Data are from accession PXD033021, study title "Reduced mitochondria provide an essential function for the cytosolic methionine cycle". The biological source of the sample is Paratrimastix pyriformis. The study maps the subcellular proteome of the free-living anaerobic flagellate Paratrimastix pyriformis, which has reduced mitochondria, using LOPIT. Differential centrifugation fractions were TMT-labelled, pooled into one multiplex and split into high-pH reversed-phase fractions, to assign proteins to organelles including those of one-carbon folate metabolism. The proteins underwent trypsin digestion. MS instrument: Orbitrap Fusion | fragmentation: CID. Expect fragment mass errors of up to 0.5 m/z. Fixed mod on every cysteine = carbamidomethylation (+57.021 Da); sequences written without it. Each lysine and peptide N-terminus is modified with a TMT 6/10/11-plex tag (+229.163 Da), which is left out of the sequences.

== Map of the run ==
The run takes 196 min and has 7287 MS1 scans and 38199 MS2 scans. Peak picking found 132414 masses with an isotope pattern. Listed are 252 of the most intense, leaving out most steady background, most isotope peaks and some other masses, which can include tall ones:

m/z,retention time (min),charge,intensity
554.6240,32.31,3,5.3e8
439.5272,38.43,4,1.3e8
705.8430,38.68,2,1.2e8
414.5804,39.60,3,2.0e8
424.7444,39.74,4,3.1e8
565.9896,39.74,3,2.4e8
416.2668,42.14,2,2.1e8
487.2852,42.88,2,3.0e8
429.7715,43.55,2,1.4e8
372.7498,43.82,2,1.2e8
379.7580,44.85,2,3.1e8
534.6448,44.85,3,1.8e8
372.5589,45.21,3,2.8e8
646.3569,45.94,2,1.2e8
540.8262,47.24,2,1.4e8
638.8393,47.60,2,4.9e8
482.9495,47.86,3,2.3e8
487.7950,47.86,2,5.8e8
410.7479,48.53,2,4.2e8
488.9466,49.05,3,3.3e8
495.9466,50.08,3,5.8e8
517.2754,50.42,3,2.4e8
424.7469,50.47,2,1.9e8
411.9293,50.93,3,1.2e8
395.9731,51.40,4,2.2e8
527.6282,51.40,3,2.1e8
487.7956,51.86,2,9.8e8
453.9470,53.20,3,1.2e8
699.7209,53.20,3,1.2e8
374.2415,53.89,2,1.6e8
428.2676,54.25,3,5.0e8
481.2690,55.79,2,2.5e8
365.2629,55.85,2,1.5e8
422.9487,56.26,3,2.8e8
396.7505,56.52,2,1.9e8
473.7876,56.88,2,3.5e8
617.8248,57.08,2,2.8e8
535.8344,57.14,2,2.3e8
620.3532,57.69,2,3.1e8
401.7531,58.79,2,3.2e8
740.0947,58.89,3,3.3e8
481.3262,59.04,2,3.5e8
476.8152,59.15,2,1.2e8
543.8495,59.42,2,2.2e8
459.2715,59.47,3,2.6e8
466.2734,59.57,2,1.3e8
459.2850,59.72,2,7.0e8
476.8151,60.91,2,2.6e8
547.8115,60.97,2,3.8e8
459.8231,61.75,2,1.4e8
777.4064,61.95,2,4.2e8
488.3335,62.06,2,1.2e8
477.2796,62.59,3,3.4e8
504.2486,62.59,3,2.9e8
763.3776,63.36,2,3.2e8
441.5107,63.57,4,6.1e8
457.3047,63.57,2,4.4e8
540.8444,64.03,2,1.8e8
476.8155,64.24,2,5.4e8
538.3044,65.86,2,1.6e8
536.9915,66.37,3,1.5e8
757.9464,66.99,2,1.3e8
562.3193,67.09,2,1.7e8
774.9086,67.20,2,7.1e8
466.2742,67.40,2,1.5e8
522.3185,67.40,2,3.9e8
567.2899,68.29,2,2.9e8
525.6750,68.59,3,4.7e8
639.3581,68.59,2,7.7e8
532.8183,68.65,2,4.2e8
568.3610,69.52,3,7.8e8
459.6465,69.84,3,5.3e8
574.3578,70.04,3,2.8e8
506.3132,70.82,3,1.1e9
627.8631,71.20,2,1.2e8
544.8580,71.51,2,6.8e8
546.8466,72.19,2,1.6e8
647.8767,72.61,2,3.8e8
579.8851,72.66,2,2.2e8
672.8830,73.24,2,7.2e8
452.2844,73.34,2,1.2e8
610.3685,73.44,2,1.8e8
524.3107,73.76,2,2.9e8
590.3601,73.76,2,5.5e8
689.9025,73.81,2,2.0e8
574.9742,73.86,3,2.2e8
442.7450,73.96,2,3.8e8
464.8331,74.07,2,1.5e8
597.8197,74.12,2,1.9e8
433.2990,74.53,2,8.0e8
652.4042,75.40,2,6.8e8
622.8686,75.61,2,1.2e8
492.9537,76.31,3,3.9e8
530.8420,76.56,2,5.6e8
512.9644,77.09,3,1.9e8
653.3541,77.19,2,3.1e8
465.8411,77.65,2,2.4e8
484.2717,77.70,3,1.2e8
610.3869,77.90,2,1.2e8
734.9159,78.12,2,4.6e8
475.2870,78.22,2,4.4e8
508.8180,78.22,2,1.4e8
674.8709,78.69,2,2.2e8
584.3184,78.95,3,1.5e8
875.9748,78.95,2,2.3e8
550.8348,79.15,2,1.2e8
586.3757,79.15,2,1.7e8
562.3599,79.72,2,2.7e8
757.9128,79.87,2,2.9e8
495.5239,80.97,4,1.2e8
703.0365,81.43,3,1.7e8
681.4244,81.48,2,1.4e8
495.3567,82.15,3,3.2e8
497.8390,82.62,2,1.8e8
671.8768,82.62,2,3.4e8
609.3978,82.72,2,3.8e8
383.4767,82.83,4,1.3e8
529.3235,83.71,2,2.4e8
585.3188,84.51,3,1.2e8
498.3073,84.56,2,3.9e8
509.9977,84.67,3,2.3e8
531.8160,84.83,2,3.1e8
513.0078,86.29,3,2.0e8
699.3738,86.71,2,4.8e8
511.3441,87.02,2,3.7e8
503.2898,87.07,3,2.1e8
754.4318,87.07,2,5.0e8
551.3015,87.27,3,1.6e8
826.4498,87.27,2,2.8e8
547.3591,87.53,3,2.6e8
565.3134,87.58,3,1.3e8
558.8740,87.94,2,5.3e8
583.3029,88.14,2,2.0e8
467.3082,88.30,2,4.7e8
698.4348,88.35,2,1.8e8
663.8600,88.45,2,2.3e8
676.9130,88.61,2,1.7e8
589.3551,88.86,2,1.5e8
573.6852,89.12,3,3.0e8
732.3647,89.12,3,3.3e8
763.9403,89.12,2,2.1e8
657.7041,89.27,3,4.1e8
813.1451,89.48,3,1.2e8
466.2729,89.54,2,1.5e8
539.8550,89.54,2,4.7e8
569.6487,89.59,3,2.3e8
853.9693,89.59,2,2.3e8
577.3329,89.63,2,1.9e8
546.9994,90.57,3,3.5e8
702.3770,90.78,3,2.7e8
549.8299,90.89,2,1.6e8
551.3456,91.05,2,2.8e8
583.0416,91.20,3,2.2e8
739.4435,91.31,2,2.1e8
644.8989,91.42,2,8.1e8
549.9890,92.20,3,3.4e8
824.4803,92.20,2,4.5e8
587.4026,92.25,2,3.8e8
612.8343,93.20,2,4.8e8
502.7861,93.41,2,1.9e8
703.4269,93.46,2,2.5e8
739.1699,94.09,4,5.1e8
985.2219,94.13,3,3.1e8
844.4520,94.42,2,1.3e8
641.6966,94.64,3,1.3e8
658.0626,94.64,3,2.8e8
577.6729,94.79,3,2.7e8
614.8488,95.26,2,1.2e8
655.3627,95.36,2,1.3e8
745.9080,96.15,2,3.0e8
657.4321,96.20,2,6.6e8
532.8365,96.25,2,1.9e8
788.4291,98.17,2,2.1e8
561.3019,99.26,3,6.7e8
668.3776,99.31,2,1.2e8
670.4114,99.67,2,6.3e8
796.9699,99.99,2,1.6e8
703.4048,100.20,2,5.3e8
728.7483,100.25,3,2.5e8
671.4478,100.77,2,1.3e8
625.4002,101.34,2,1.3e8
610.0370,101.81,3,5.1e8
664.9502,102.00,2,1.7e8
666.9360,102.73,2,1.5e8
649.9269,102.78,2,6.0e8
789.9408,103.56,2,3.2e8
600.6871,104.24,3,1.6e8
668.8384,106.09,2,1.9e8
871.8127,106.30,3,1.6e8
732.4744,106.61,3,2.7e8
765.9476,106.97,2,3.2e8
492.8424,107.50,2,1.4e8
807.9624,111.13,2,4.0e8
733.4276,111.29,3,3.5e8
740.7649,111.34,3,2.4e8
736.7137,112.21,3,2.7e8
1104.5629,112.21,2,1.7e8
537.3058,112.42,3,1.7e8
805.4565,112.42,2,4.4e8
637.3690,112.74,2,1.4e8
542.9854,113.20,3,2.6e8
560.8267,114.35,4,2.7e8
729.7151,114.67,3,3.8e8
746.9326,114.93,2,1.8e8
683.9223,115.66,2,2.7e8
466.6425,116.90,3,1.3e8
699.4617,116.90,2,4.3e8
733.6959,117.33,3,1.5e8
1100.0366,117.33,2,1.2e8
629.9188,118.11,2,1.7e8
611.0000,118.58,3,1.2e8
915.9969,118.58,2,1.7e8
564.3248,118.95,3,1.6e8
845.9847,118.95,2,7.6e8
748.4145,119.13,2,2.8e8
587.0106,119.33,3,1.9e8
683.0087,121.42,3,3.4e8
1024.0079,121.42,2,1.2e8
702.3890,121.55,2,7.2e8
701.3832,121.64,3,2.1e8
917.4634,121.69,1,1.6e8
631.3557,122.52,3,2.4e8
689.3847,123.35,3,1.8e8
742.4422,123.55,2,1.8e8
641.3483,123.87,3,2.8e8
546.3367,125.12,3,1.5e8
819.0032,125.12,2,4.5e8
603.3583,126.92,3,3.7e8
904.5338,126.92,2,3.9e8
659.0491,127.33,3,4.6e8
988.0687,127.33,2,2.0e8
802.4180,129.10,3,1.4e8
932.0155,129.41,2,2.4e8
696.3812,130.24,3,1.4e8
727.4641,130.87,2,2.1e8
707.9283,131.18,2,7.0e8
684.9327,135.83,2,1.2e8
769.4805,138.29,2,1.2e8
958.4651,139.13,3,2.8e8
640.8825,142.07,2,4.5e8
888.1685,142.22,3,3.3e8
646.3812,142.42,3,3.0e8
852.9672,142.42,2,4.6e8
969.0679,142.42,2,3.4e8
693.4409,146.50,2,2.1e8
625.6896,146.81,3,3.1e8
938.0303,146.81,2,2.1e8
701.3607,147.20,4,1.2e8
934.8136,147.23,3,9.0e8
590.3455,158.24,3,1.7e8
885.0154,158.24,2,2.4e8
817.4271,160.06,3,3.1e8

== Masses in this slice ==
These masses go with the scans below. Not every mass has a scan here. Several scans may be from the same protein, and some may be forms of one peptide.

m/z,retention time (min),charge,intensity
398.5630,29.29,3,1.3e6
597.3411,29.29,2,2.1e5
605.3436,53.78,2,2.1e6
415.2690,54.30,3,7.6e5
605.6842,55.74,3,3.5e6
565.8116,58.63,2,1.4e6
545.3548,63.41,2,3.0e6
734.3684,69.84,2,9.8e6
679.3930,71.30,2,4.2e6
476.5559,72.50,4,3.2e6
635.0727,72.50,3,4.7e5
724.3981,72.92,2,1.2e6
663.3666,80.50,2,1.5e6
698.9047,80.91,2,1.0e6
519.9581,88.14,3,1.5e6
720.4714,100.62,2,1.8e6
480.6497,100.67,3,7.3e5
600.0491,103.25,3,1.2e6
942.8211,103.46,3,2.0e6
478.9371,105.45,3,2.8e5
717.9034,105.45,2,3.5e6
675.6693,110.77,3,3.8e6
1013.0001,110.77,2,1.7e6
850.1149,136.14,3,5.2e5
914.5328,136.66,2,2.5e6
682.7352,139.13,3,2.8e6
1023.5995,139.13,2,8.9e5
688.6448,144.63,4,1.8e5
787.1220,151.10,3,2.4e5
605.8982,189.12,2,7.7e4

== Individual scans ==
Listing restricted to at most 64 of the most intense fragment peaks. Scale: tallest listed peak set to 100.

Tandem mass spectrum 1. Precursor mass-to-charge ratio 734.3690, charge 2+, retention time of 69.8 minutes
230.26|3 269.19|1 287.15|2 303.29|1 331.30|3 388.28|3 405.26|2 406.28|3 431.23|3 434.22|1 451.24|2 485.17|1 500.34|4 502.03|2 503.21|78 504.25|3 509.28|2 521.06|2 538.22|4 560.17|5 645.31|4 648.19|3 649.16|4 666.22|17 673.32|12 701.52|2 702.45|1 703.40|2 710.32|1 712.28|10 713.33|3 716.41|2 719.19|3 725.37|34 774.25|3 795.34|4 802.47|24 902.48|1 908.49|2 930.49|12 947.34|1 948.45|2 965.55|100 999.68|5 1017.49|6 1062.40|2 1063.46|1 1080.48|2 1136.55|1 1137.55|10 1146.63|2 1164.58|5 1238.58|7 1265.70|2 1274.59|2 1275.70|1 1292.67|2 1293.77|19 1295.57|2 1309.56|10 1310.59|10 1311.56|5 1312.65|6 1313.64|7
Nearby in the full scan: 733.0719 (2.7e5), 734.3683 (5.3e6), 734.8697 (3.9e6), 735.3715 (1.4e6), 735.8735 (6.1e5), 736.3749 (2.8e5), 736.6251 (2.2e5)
Likeliest peptide: TGDGIEQSFER
ID confidence: 99%
Lower-ranked matches: none found
Peak annotations: 287.15: y_2-NH3 | 331.30: b_1 | 388.28: b_2 | 451.24: y_3 | 503.21: b_3 | 504.25: b_3 isotope | 538.22: y_4 | 645.31: a_5 | 666.22: y_5 | 673.32: b_5 | 725.37: precursor-H2O 2+ | 795.34: y_6 | 802.47: b_6 | 908.49: y_7 | 930.49: b_7 | 965.55: y_8 | 1017.49: b_8 | 1062.40: y_9-H2O | 1080.48: y_9 | 1137.55: y_10 | 1146.63: b_9-H2O | 1164.58: b_9 | 1293.77: b_10

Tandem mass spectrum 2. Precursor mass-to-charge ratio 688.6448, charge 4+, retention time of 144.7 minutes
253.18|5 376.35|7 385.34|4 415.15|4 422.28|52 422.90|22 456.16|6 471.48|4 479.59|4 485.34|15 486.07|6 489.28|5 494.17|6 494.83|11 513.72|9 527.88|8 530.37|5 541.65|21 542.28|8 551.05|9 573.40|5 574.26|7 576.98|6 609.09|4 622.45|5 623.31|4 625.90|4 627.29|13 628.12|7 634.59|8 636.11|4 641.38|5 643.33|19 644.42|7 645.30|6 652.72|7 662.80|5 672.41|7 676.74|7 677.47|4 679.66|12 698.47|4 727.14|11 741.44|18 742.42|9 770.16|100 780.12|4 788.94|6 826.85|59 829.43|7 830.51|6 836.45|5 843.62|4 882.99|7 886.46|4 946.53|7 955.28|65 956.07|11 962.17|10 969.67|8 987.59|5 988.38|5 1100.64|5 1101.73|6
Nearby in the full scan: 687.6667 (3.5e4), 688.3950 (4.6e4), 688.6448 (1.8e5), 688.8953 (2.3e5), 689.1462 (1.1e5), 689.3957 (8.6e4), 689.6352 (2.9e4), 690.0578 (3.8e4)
Likeliest peptide: VSNLWGTILGDITHGDLRPTK
ID confidence: 99%
Lower-ranked matches: none found
Peak annotations: 376.35: y_1 | 422.28: y_5 2+ | 494.83: y_11 3+ | 513.72: y_12 3+ | 530.37: b_3 | 551.05: b_8 2+ | 574.26: y_3 | 643.33: b_4 | 644.42: b_4 isotope | 727.14: b_18 3+ | 770.16: y_12 2+ | 826.85: y_13 2+ | 829.43: b_5 | 843.62: y_5 | 882.99: y_14 2+ | 886.46: b_6 | 955.28: b_16 2+ | 962.17: y_16 2+ | 987.59: b_7 | 1100.64: b_8

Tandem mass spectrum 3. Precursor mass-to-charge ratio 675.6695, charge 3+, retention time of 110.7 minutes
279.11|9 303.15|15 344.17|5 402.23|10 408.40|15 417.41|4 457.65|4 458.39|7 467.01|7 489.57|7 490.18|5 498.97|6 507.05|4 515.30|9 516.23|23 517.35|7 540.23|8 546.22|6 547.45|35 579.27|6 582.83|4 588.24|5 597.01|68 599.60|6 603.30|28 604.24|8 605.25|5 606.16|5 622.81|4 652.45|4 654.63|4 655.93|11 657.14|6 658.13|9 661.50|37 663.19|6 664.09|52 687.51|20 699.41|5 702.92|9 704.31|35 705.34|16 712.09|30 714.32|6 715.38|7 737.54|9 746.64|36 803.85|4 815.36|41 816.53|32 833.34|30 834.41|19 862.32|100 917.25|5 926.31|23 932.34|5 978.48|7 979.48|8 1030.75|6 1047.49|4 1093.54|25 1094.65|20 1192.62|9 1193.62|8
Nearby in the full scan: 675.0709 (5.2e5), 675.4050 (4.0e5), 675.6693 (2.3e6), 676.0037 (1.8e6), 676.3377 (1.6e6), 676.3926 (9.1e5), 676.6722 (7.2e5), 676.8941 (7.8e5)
Likeliest peptide: YFFQYDVETSNVQR
ID confidence: 99%
Lower-ranked matches: none found
Peak annotations: 303.15: y_2 | 402.23: y_3 | 408.40: y_7-H2O 2+ or b_4 2+ | 417.41: y_7 2+ | 515.30: y_9-H2O 2+ | 516.23: y_4 | 517.35: y_4 isotope | 540.23: b_2 | 547.45: b_6 2+ | 597.01: b_7 2+ | 603.30: y_5 | 604.24: y_5 isotope | 661.50: b_8 2+ | 702.92: b_9-H2O 2+ | 704.31: y_6 | 705.34: y_6 isotope | 712.09: b_9 2+ | 746.64: b_10-H2O 2+ | 815.36: b_4 | 833.34: y_7 | 834.41: y_7 isotope | 862.32: b_12 2+ | 926.31: b_13 2+ | 932.34: y_8 | 978.48: b_5 | 1047.49: y_9 | 1093.54: b_6 | 1094.65: b_6 isotope | 1192.62: b_7 | 1193.62: b_7 isotope

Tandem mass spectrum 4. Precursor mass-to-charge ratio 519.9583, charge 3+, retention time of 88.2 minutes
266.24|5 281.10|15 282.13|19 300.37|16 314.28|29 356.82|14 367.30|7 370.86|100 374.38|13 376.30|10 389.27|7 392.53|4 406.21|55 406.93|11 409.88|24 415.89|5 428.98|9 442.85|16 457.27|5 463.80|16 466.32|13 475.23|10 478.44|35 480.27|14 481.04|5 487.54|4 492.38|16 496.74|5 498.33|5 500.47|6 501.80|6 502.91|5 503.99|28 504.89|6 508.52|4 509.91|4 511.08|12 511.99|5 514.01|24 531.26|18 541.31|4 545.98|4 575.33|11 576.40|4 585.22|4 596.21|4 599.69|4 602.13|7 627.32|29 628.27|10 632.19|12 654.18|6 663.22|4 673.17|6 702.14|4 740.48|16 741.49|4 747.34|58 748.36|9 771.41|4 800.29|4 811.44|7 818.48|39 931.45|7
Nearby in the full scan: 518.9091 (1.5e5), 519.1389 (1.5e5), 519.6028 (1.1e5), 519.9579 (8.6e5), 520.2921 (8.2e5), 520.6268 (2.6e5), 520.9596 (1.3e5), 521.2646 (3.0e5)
Likeliest peptide: HLFLAN[Deamidated]GGELTR
ID confidence: 99%
Lower-ranked matches: none found
Peak annotations: 314.28: b_3 2+ | 367.30: b_1 | 370.86: b_4 2+ | 374.38: y_7 2+ | 389.27: y_3 | 406.21: b_5 2+ | 409.88: y_8 2+ | 463.80: b_6 2+ | 466.32: y_9 2+ | 480.27: b_2 | 492.38: b_7 2+ | 514.01: precursor-H2O 3+ | 575.33: y_5 | 576.40: y_5 isotope | 596.21: y_11 2+ | 627.32: b_3 | 628.27: b_3 isotope | 632.19: y_6 | 740.48: b_4 | 741.49: b_4 isotope | 747.34: y_7 | 748.36: y_7 isotope | 811.44: b_5 | 818.48: y_8 | 931.45: y_9

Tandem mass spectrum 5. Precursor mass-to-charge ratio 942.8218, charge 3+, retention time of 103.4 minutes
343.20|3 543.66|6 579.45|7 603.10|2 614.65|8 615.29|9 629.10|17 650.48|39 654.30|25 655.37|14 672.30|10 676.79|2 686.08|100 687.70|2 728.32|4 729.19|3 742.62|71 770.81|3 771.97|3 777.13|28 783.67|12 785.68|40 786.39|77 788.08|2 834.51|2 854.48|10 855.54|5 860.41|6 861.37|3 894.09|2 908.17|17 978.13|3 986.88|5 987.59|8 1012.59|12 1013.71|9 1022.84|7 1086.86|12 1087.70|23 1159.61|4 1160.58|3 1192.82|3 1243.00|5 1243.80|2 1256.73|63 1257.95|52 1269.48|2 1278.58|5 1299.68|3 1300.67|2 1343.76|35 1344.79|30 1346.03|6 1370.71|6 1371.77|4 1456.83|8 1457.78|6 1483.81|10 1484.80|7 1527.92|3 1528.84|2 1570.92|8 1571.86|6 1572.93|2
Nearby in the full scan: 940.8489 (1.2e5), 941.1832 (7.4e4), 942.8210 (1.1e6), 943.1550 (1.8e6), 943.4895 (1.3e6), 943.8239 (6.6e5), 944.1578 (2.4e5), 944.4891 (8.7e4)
Likeliest peptide: SREEEPEAAAAISPFASAEPLTAPR
ID confidence: 99%
Lower-ranked matches: none found
Peak annotations: 343.20: y_3 | 579.45: b_8 2+ | 615.29: b_9 2+ | 629.10: y_12 2+ | 650.48: b_10 2+ | 654.30: y_6 | 655.37: y_6 isotope | 672.30: y_13 2+ | 686.08: b_11 2+ | 742.62: b_12 2+ | 777.13: b_13-H2O 2+ | 783.67: y_7 | 786.39: b_13 2+ | 834.51: b_14 2+ | 854.48: y_8 | 855.54: y_8 isotope | 860.41: b_5 | 861.37: b_5 isotope | 908.17: b_15 2+ | 978.13: b_17-H2O 2+ | 1012.59: y_10 | 1013.71: y_10 isotope | 1022.84: b_18 2+ | 1086.86: b_19 2+ | 1159.61: y_11 | 1160.58: y_11 isotope | 1256.73: y_12 | 1299.68: b_10 | 1300.67: b_10 isotope | 1343.76: y_13 | 1344.79: y_13 isotope | 1370.71: b_11 | 1371.77: b_11 isotope | 1456.83: y_14 | 1457.78: y_14 isotope | 1483.81: b_12 | 1484.80: b_12 isotope | 1527.92: y_15 | 1528.84: y_15 isotope | 1570.92: b_13 | 1571.86: b_13 isotope

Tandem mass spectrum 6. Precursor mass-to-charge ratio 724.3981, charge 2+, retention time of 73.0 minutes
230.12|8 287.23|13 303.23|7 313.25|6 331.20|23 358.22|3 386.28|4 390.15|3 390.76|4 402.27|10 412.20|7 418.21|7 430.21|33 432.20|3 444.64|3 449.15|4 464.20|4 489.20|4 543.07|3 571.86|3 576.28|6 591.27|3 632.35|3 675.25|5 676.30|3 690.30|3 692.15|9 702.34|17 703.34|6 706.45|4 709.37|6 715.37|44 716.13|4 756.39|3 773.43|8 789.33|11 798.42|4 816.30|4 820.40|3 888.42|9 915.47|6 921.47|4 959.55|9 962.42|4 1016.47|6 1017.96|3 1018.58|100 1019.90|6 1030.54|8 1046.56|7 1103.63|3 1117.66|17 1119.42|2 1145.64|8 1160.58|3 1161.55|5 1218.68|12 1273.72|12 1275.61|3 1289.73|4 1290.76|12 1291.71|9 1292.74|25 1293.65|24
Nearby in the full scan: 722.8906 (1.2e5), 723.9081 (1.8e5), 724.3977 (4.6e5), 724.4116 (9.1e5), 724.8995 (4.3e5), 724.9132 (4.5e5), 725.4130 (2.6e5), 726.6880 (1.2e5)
Likeliest peptide: GMASVNVQSGLR
ID confidence: 99%
Lower-ranked matches: none found
Peak annotations: 287.23: b_1 | 390.15: a_2 | 418.21: b_2 | 432.20: y_4 | 489.20: b_3 | 576.28: b_4 | 675.25: b_5 | 676.30: b_5 isotope | 715.37: precursor-H2O 2+ | 756.39: y_7-NH3 | 773.43: y_7 | 789.33: b_6 | 888.42: b_7 | 959.55: y_9 | 1016.47: b_8 | 1030.54: y_10 | 1103.63: b_9 | 1160.58: b_10 | 1161.55: y_11 | 1273.72: b_11

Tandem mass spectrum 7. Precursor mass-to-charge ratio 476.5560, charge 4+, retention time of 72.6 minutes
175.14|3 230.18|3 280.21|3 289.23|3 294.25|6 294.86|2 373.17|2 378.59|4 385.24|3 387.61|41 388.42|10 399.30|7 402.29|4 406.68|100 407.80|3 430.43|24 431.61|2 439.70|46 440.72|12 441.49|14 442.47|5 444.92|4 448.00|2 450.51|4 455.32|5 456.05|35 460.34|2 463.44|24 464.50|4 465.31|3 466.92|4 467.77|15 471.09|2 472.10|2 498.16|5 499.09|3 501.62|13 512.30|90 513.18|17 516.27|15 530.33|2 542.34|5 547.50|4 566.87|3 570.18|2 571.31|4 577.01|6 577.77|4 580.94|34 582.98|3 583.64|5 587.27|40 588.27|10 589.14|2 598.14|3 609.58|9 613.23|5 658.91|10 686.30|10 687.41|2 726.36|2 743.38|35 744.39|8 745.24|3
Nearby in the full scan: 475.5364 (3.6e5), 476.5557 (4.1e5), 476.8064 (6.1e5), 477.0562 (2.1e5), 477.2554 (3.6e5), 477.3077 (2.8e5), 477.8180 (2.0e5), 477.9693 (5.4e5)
Likeliest peptide: KPIIIHGVANLNR
ID confidence: 99%
Lower-ranked matches: none found
Peak annotations: 175.14: y_1 | 387.61: b_6 3+ | 402.29: y_3 | 406.68: b_7 3+ | 439.70: y_12 3+ or b_8 3+ | 456.05: b_4 2+ | 463.44: b_9 3+ | 501.62: b_10 3+ | 512.30: b_5 2+ | 516.27: y_4 | 580.94: b_6 2+ | 587.27: y_5 | 588.27: y_5 isotope | 609.58: b_7 2+ | 658.91: b_8 2+ or y_12 2+ | 686.30: y_6 | 687.41: y_6 isotope | 743.38: y_7 | 744.39: y_7 isotope

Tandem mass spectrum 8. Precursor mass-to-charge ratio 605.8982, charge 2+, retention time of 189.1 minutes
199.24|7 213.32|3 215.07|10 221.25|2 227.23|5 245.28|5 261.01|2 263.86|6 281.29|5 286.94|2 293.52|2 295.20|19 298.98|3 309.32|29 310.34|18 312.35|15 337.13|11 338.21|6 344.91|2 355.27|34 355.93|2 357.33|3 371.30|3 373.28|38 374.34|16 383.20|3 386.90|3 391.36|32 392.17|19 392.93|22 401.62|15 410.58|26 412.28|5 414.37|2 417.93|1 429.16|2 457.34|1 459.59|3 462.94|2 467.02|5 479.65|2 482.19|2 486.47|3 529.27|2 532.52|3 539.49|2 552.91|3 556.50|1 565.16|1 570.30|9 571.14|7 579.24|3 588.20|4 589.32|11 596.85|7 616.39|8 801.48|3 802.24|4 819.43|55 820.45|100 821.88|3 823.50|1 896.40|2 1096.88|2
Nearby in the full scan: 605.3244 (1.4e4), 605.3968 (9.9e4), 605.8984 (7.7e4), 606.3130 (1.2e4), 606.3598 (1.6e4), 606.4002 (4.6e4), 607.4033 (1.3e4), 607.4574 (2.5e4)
Likeliest peptide: no confident match

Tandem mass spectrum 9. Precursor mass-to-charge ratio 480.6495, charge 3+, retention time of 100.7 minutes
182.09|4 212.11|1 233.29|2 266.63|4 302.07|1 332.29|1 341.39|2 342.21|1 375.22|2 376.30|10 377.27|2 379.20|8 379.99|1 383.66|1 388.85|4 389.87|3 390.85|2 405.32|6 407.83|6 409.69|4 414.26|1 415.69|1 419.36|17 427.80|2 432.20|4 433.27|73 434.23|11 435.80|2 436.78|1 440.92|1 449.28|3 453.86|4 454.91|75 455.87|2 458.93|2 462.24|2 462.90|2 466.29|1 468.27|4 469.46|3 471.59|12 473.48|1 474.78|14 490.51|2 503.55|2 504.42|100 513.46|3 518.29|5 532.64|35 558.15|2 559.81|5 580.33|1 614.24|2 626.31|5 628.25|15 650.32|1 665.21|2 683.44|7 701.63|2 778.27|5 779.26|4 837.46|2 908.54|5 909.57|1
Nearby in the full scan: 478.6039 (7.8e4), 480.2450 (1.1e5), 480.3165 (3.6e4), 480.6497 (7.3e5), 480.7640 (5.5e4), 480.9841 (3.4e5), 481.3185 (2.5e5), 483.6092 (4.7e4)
Likeliest peptide: IAVIGPGAVGK
ID confidence: 99%
Lower-ranked matches: none found
Peak annotations: 266.63: y_3 2+ | 376.30: y_1 | 377.27: y_1 isotope | 379.20: y_6 2+ | 407.83: y_7 2+ | 419.36: b_7 2+ | 433.27: y_2 | 434.23: y_2 isotope | 454.91: b_8 2+ | 474.78: precursor-H2O 3+ | 504.42: b_9 2+ | 513.46: b_3 | 532.64: b_10 2+ | 626.31: b_4 | 683.44: b_5 | 837.46: b_7 | 908.54: b_8 | 909.57: b_8 isotope

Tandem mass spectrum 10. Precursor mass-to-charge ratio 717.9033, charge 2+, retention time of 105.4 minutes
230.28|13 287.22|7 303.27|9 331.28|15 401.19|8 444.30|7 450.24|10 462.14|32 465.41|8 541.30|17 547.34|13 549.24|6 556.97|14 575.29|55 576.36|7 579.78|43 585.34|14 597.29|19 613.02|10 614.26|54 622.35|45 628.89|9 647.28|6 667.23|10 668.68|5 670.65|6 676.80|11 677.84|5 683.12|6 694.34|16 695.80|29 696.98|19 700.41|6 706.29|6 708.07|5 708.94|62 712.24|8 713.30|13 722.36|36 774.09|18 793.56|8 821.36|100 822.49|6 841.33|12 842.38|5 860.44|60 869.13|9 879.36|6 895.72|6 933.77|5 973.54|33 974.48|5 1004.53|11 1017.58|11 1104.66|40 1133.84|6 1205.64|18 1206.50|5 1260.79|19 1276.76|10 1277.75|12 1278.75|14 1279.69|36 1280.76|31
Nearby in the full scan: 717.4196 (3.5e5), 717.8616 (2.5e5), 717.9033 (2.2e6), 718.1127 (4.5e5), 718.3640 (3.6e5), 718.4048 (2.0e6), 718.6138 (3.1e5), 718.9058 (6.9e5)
Likeliest peptide: TMLFVPVNER
ID confidence: 99%
Lower-ranked matches: none found
Peak annotations: 287.22: y_2-NH3 | 303.27: a_1 | 331.28: b_1 | 401.19: y_3-NH3 | 444.30: b_2-H2O | 462.14: b_2 | 547.34: a_3 | 575.29: b_3 | 576.36: b_3 isotope | 597.29: y_5-NH3 | 614.26: y_5 | 694.34: a_4 | 708.94: precursor-H2O 2+ | 713.30: y_6 | 722.36: b_4 | 793.56: a_5 | 821.36: b_5 | 822.49: b_5 isotope | 860.44: y_7 | 973.54: y_8 | 974.48: y_8 isotope | 1017.58: b_7 | 1104.66: y_9 | 1260.79: b_9

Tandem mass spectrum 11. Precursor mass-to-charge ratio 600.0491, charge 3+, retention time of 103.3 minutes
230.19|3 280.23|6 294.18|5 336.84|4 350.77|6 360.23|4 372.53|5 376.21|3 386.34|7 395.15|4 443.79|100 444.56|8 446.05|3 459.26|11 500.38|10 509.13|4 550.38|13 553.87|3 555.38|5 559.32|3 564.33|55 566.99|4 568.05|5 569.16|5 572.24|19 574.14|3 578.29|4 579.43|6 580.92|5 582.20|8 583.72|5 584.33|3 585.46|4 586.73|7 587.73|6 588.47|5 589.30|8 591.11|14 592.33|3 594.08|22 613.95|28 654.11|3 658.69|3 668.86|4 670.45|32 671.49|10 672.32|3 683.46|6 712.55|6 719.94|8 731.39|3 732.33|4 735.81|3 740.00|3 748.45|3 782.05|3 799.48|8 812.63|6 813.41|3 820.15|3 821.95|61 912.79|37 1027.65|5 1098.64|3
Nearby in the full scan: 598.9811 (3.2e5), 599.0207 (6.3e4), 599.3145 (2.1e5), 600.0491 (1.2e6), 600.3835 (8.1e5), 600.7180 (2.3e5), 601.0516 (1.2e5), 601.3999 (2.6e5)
Likeliest peptide: KLADLQVLVGQR
ID confidence: 99%
Lower-ranked matches: none found
Peak annotations: 360.23: y_3 | 443.79: b_4 2+ | 459.26: y_4 | 500.38: b_5 2+ | 564.33: b_6 2+ | 572.24: y_5 | 594.08: precursor-H2O 3+ | 613.95: b_7 2+ | 670.45: b_8 2+ | 799.48: y_7 | 812.63: b_11 2+ | 912.79: y_8 | 1027.65: y_9 | 1098.64: y_10

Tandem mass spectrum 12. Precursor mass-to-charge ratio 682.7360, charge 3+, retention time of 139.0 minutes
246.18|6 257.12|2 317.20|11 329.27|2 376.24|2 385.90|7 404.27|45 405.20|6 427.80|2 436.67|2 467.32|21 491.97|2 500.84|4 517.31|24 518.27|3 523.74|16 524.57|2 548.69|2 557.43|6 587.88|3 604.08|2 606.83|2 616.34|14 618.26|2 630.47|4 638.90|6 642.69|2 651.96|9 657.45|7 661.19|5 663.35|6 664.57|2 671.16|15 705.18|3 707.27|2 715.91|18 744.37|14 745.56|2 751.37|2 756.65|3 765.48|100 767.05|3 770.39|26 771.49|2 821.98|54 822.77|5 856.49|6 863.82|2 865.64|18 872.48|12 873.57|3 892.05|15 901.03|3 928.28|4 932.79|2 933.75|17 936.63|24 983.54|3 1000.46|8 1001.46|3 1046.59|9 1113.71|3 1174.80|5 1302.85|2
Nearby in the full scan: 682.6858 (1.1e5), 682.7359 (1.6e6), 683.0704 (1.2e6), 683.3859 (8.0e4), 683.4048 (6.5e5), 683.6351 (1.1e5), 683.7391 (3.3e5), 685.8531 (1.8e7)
Likeliest peptide: VQTVIYLQQQVLSAAR
ID confidence: 99%
Lower-ranked matches: none found
Peak annotations: 246.18: y_2 | 317.20: y_3 | 329.27: b_1 | 404.27: y_4 | 405.20: y_4 isotope | 427.80: y_8-H2O 2+ | 436.67: y_8 2+ | 467.32: b_6 2+ | 500.84: y_9 2+ | 517.31: y_5 | 518.27: y_5 isotope | 523.74: b_7 2+ | 557.43: y_10 2+ | 587.88: b_8 2+ | 616.34: y_6 | 638.90: y_11 2+ | 651.96: b_9 2+ | 657.45: b_4 | 715.91: b_10 2+ | 744.37: y_7 | 745.56: y_7 isotope | 765.48: b_11 2+ | 770.39: b_5 | 771.49: b_5 isotope | 821.98: b_12 2+ | 856.49: b_13-H2O 2+ | 865.64: b_13 2+ | 872.48: y_8 | 873.57: y_8 isotope | 892.05: b_14-H2O 2+ | 901.03: b_14 2+ | 936.63: b_15 2+ | 983.54: y_9-NH3 | 1000.46: y_9 | 1001.46: y_9 isotope | 1046.59: b_7 | 1113.71: y_10 | 1174.80: b_8

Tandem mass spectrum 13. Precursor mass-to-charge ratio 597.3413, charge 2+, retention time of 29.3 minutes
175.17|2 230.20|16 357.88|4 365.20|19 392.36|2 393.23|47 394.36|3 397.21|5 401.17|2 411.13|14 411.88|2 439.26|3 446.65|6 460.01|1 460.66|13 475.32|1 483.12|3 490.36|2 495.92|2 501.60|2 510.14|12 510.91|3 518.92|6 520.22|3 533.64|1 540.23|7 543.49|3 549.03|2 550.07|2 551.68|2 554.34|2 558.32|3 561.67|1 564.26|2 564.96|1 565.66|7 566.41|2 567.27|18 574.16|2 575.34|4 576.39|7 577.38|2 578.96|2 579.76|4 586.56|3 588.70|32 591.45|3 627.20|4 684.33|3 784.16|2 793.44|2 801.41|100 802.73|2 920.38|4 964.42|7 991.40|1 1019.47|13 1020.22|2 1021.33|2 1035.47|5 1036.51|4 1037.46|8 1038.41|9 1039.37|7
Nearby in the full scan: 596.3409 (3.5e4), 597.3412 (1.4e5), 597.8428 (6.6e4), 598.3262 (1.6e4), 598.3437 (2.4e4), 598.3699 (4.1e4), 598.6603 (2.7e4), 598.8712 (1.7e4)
Likeliest peptide: YPHGHVVR
ID confidence: 99%
Lower-ranked matches: none found
Peak annotations: 365.20: a_1 | 393.23: b_1 | 394.36: b_1 isotope | 401.17: y_7 2+ | 411.13: b_5 2+ | 460.66: b_6 2+ | 510.14: y_4 | 567.27: y_5 | 627.20: b_3 | 684.33: b_4 | 793.44: a_5 | 801.41: y_7 | 920.38: b_6 | 1019.47: b_7

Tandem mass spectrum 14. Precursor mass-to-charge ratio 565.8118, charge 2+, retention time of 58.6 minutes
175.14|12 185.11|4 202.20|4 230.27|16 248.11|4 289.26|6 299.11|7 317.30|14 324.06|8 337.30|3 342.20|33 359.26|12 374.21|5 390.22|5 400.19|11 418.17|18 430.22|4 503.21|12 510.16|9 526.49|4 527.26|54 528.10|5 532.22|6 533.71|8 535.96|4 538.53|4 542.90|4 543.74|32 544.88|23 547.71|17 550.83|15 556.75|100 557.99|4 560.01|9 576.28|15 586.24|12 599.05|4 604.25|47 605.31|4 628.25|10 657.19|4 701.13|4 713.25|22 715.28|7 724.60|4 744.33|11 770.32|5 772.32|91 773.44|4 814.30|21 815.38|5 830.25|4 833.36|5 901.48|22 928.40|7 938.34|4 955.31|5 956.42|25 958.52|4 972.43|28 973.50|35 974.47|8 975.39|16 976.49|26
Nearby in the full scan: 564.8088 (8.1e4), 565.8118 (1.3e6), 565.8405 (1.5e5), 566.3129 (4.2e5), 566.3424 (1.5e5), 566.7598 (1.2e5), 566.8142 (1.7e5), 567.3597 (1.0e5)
Likeliest peptide: STWPAPSR
ID confidence: 99%
Lower-ranked matches: none found
Peak annotations: 175.14: y_1 | 289.26: a_1 | 359.26: y_3 | 390.22: a_2 | 400.19: b_2-H2O | 418.17: b_2 | 430.22: y_4 | 510.16: y_5-NH3 | 527.26: y_5 | 528.10: y_5 isotope | 556.75: precursor-H2O 2+ | 576.28: a_3 | 586.24: b_3-H2O | 604.25: b_3 | 605.31: b_3 isotope | 713.25: y_6 | 744.33: a_5 | 772.32: b_5 | 773.44: b_5 isotope | 814.30: y_7 | 815.38: y_7 isotope | 928.40: a_7 | 938.34: b_7-H2O | 956.42: b_7

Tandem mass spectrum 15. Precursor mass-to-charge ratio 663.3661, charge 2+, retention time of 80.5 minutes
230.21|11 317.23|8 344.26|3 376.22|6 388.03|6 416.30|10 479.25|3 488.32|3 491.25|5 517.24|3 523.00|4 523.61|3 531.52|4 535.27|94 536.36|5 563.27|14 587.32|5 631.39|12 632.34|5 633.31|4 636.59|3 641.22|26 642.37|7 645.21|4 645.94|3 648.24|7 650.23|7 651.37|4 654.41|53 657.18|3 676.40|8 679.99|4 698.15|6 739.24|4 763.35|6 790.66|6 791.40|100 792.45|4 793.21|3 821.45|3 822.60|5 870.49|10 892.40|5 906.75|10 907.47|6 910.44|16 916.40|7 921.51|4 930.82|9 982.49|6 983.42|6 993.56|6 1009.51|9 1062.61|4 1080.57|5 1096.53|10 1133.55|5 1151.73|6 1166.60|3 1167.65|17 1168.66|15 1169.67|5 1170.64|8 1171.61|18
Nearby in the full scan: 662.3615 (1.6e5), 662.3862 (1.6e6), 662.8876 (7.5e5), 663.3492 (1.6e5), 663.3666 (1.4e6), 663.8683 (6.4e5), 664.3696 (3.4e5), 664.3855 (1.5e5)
Likeliest peptide: SVFLDTTSAR
ID confidence: 99%
Lower-ranked matches: none found
Peak annotations: 317.23: b_1 | 416.30: b_2 | 517.24: y_5-H2O | 535.27: y_5 | 536.36: y_5 isotope | 563.27: b_3 | 650.23: y_6 | 651.37: y_6 isotope | 654.41: precursor-H2O 2+ | 676.40: b_4 | 763.35: y_7 | 791.40: b_5 | 792.45: b_5 isotope | 910.44: y_8 | 993.56: b_7 | 1009.51: y_9 | 1062.61: b_8-H2O | 1080.57: b_8 | 1133.55: b_9-H2O | 1151.73: b_9

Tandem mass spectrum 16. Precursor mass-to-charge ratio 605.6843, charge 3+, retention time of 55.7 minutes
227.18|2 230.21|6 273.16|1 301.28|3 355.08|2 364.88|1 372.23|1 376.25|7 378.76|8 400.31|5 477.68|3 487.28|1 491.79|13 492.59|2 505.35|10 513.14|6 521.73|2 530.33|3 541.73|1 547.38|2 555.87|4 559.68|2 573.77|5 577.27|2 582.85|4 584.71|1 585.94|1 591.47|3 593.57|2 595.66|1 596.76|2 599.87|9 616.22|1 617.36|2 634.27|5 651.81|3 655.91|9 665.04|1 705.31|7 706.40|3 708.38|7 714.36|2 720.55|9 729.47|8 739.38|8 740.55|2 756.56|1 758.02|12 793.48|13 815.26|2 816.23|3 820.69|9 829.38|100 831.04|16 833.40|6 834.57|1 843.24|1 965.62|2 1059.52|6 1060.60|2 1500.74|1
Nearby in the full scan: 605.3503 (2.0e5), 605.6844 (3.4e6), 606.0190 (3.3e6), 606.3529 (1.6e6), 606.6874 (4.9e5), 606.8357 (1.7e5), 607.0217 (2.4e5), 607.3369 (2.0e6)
Likeliest peptide: AVLSRPEQAEEK
ID confidence: 99%
Lower-ranked matches: none found
Peak annotations: 301.28: b_1 | 376.25: y_1 | 378.76: b_5 2+ | 400.31: b_2 | 491.79: b_7 2+ | 505.35: y_2 | 513.14: b_3 | 530.33: y_7 2+ | 555.87: b_8 2+ | 591.47: b_9 2+ | 634.27: y_3 | 651.81: y_9 2+ | 655.91: b_10 2+ | 705.31: y_4 | 706.40: y_4 isotope | 708.38: y_10 2+ | 720.55: b_11 2+ | 739.38: b_5-NH3 | 740.55: b_5-NH3 isotope | 758.02: y_11 2+ | 815.26: y_5-H2O | 833.40: y_5 | 834.57: y_5 isotope | 1059.52: y_7 | 1060.60: y_7 isotope

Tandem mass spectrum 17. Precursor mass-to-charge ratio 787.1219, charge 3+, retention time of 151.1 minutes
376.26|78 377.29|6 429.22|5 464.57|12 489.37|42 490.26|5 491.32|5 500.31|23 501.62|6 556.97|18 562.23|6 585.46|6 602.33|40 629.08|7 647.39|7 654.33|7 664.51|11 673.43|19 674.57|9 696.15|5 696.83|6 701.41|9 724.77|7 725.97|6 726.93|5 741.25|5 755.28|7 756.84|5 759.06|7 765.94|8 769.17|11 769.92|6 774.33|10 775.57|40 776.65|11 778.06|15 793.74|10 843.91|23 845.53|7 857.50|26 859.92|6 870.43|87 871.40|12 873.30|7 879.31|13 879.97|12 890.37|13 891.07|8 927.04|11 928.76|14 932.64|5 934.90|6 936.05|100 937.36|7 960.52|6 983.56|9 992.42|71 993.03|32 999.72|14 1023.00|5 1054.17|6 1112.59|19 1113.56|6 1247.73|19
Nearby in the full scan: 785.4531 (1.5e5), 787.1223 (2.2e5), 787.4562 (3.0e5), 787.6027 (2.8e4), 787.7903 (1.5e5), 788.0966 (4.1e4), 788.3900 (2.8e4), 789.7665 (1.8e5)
Likeliest peptide: SLSLAGVAALGDDDATALLK
ID confidence: 99%
Lower-ranked matches: none found
Peak annotations: 376.26: y_1 | 377.29: y_1 isotope | 489.37: y_2 | 490.26: y_2 isotope | 500.31: b_9 2+ or b_3-NH3 | 556.97: b_10 2+ | 602.33: y_3 | 673.43: y_4 | 674.57: y_4 isotope | 701.41: b_5 | 774.33: y_5 | 793.74: b_15 2+ | 843.91: b_16 2+ | 845.53: y_6 | 857.50: b_7 | 870.43: b_17-H2O 2+ | 879.31: b_17 2+ | 927.04: b_18-H2O 2+ | 928.76: b_8 | 936.05: b_18 2+ | 960.52: y_7 | 983.56: b_19-H2O 2+ | 992.42: b_19 2+ | 999.72: b_9 | 1112.59: b_10 | 1113.56: b_10 isotope | 1247.73: y_10

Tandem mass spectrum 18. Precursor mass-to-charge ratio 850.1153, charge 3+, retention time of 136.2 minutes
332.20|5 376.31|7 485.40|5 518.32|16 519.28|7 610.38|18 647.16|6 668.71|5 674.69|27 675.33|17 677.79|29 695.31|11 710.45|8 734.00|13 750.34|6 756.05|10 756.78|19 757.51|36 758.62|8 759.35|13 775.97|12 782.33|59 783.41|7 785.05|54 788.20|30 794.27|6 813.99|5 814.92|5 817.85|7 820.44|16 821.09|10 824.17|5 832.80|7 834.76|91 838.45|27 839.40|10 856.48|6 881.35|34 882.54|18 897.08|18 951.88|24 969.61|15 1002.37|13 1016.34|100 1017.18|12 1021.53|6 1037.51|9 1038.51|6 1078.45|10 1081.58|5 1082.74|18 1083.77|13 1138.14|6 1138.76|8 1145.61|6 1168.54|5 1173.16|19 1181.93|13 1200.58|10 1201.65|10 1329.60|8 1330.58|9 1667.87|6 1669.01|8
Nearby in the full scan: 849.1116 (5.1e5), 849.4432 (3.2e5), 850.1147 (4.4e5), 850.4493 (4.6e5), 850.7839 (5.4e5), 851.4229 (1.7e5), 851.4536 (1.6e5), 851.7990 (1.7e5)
Likeliest peptide: VIEADVLLHEYGVPHEPFSPA
ID confidence: 99%
Lower-ranked matches: none found
Peak annotations: 485.40: b_7 2+ | 518.32: y_5 | 610.38: b_9 2+ | 675.33: b_10 2+ | 677.79: b_16 3+ | 710.45: b_17 3+ | 734.00: y_13 2+ | 756.78: b_11 2+ | 757.51: b_5 | 758.62: b_5 isotope | 759.35: b_18 3+ | 775.97: b_12-H2O 2+ | 785.05: b_12 2+ | 788.20: b_19 3+ | 820.44: b_20 3+ | 834.76: b_13 2+ | 856.48: b_6 | 881.35: y_8 | 882.54: y_8 isotope | 951.88: b_15 2+ | 969.61: b_7 | 1016.34: b_16 2+ | 1037.51: y_10 | 1038.51: y_10 isotope | 1082.74: b_8 | 1083.77: b_8 isotope | 1138.14: b_18 2+ | 1181.93: b_19 2+ | 1200.58: y_11 | 1201.65: y_11 isotope | 1329.60: y_12 | 1667.87: b_13

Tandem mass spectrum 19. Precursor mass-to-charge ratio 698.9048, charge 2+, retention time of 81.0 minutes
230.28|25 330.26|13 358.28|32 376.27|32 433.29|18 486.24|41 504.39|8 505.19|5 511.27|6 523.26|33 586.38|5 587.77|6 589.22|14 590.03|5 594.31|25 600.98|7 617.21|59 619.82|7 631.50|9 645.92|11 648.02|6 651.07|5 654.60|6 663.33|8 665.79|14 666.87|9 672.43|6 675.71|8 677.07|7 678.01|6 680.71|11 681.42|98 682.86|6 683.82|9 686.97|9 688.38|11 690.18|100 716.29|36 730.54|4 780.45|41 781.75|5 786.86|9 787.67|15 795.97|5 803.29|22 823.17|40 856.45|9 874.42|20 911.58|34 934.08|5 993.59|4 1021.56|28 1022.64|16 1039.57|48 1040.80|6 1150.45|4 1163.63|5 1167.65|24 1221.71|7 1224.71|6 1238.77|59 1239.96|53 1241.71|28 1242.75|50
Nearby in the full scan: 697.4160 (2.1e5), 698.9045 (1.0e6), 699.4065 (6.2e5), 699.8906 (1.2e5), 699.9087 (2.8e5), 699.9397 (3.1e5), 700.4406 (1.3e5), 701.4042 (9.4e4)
Likeliest peptide: QQMVSAFK
ID confidence: 99%
Lower-ranked matches: none found
Peak annotations: 330.26: a_1 | 358.28: b_1 or y_1-H2O | 376.27: y_1 | 486.24: b_2 | 523.26: y_2 | 589.22: a_3 | 594.31: y_3 | 617.21: b_3 | 663.33: y_4-H2O | 681.42: y_4 | 688.38: a_4 | 690.18: precursor-H2O 2+ | 716.29: b_4 | 780.45: y_5 | 803.29: b_5 | 856.45: b_6-H2O | 874.42: b_6 | 911.58: y_6 | 993.59: a_7 | 1021.56: b_7 or y_7-H2O | 1039.57: y_7

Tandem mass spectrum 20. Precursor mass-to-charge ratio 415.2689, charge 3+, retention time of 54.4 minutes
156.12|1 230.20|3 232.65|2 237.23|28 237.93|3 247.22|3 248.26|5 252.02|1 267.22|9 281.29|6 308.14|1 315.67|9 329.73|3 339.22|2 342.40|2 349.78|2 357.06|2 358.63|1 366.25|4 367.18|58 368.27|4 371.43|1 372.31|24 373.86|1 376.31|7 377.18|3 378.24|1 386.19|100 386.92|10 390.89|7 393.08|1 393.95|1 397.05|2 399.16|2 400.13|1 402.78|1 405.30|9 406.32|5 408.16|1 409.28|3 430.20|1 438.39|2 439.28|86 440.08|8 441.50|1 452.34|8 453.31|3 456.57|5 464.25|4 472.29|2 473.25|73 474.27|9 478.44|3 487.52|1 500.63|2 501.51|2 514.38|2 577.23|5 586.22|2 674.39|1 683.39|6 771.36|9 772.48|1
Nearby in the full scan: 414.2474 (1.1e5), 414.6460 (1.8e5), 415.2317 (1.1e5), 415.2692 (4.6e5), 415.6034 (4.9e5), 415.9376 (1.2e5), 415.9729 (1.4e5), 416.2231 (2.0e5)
Likeliest peptide: HPPPLPK
ID confidence: 99%
Lower-ranked matches: none found
Peak annotations: 232.65: b_2 2+ | 237.23: y_2 2+ | 281.29: b_3 2+ | 329.73: b_4 2+ | 367.18: b_1 | 368.27: b_1 isotope | 376.31: y_1 | 386.19: b_5 2+ | 390.89: y_5 2+ | 439.28: y_6 2+ | 464.25: b_2 | 473.25: y_2 | 474.27: y_2 isotope | 683.39: y_4 | 771.36: b_5 | 772.48: b_5 isotope

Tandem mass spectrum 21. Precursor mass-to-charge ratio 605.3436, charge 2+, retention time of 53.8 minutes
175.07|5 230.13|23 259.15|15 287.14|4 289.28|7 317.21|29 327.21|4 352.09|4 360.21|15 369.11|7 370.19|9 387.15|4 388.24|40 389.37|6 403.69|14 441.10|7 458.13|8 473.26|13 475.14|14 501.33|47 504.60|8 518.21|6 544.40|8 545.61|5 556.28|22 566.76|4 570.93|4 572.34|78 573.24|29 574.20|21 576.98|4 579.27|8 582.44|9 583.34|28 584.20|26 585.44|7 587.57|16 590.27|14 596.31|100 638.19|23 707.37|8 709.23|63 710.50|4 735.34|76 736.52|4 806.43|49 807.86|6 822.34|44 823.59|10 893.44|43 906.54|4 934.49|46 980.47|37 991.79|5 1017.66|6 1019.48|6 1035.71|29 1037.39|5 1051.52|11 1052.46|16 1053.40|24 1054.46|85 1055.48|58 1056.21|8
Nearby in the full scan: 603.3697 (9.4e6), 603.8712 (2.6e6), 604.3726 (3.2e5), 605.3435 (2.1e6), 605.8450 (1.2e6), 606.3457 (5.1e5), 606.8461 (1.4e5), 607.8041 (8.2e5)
Likeliest peptide: SAIAYAQTR
ID confidence: 99%
Lower-ranked matches: none found
Peak annotations: 175.07: y_1 | 259.15: y_2-NH3 | 289.28: a_1 | 317.21: b_1 | 360.21: a_2 | 370.19: b_2-H2O | 387.15: y_3-NH3 | 388.24: b_2 | 389.37: b_2 isotope | 458.13: y_4-NH3 | 473.26: a_3 | 475.14: y_4 | 501.33: b_3 | 544.40: a_4 | 572.34: b_4 | 573.24: b_4 isotope | 596.31: precursor-H2O 2+ | 638.19: y_5 | 707.37: a_5 | 709.23: y_6 | 735.34: b_5 | 736.52: b_5 isotope | 806.43: b_6 | 822.34: y_7 | 893.44: y_8 | 906.54: a_7 | 934.49: b_7 | 1017.66: b_8-H2O

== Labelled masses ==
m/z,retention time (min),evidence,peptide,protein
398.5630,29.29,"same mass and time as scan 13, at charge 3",YPHGHVVR,Exosome complex exonuclease RRP44 (A0ABQ8ULG3)
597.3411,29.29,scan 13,YPHGHVVR,Exosome complex exonuclease RRP44 (A0ABQ8ULG3)
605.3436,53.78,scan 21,SAIAYAQTR,Exosome complex exonuclease RRP44 (A0ABQ8ULG3)
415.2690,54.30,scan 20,HPPPLPK,Exosome complex exonuclease RRP44 (A0ABQ8ULG3)
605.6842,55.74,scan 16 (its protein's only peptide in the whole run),AVLSRPEQAEEK,Uncharacterized protein (A0ABQ8U6P2) (rests on one peptide)
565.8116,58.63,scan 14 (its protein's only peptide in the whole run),STWPAPSR,Multi antimicrobial extrusion (A0ABQ8U8N9) (rests on one peptide)
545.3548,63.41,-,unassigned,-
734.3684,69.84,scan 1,TGDGIEQSFER,Ras small GTPase (A0ABQ8UJA1)
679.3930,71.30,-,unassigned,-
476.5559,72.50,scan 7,KPIIIHGVANLNR,Exosome complex exonuclease RRP44 (A0ABQ8ULG3)
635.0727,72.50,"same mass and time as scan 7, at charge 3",KPIIIHGVANLNR,Exosome complex exonuclease RRP44 (A0ABQ8ULG3)
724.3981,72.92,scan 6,GMASVNVQSGLR,U3 small nucleolar RNA-associated protein 18 (A0ABQ8UPA9)
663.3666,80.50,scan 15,SVFLDTTSAR,Uncharacterized protein (A0ABQ8UQQ4)
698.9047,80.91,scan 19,QQMVSAFK,Uncharacterized protein (A0ABQ8UQQ4)
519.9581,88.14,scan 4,HLFLAN[Deamidated]GGELTR,Ras small GTPase (A0ABQ8UJA1)
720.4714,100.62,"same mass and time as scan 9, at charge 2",IAVIGPGAVGK,Ras small GTPase (A0ABQ8UJA1)
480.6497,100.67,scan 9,IAVIGPGAVGK,Ras small GTPase (A0ABQ8UJA1)
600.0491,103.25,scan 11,KLADLQVLVGQR,Exosome complex exonuclease RRP44 (A0ABQ8ULG3)
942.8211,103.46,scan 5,SREEEPEAAAAISPFASAEPLTAPR,U3 small nucleolar RNA-associated protein 18 (A0ABQ8UPA9)
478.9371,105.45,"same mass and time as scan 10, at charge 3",TMLFVPVNER,Exosome complex exonuclease RRP44 (A0ABQ8ULG3)
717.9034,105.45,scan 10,TMLFVPVNER,Exosome complex exonuclease RRP44 (A0ABQ8ULG3)
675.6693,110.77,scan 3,YFFQYDVETSNVQR,U3 small nucleolar RNA-associated protein 18 (A0ABQ8UPA9)
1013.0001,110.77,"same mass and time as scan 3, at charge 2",YFFQYDVETSNVQR,U3 small nucleolar RNA-associated protein 18 (A0ABQ8UPA9)
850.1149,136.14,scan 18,VIEADVLLHEYGVPHEPFSPA,Exosome complex exonuclease RRP44 (A0ABQ8ULG3)
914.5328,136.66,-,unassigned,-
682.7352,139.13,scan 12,VQTVIYLQQQVLSAAR,Exosome complex exonuclease RRP44 (A0ABQ8ULG3)
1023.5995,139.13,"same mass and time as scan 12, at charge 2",VQTVIYLQQQVLSAAR,Exosome complex exonuclease RRP44 (A0ABQ8ULG3)
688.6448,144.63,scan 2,VSNLWGTILGDITHGDLRPTK,Uncharacterized protein (A0ABQ8UQQ4)
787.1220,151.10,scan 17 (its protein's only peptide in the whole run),SLSLAGVAALGDDDATALLK,Uncharacterized protein (A0ABQ8UER7) (rests on one peptide)
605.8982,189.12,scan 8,unassigned,-

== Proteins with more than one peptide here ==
- Scans 1, 4 and 9: 3 peptides of Ras small GTPase (PAPYR_6412, A0ABQ8UJA1). These scans cover residues 42-53, 97-107 and 241-251 of its 272 residues.
- Scans 2, 15 and 19: 3 peptides of Uncharacterized protein (PAPYR_2631, A0ABQ8UQQ4). These scans cover residues 54-61, 90-99 and 142-162 of its 196 residues.
- Scans 3, 5 and 6: 3 peptides of U3 small nucleolar RNA-associated protein 18 (PAPYR_4973, A0ABQ8UPA9). These scans cover residues 139-163, 269-282 and 455-466 of its 521 residues.
- Scans 7, 10, 11, 12, 13, 18, 20 and 21: 8 peptides of Exosome complex exonuclease RRP44 (PAPYR_4419, A0ABQ8ULG3). These scans cover residues 205-213, 266-277, 303-315, 462-471, 503-510, 527-547, 791-797 and 904-919 of its 1204 residues.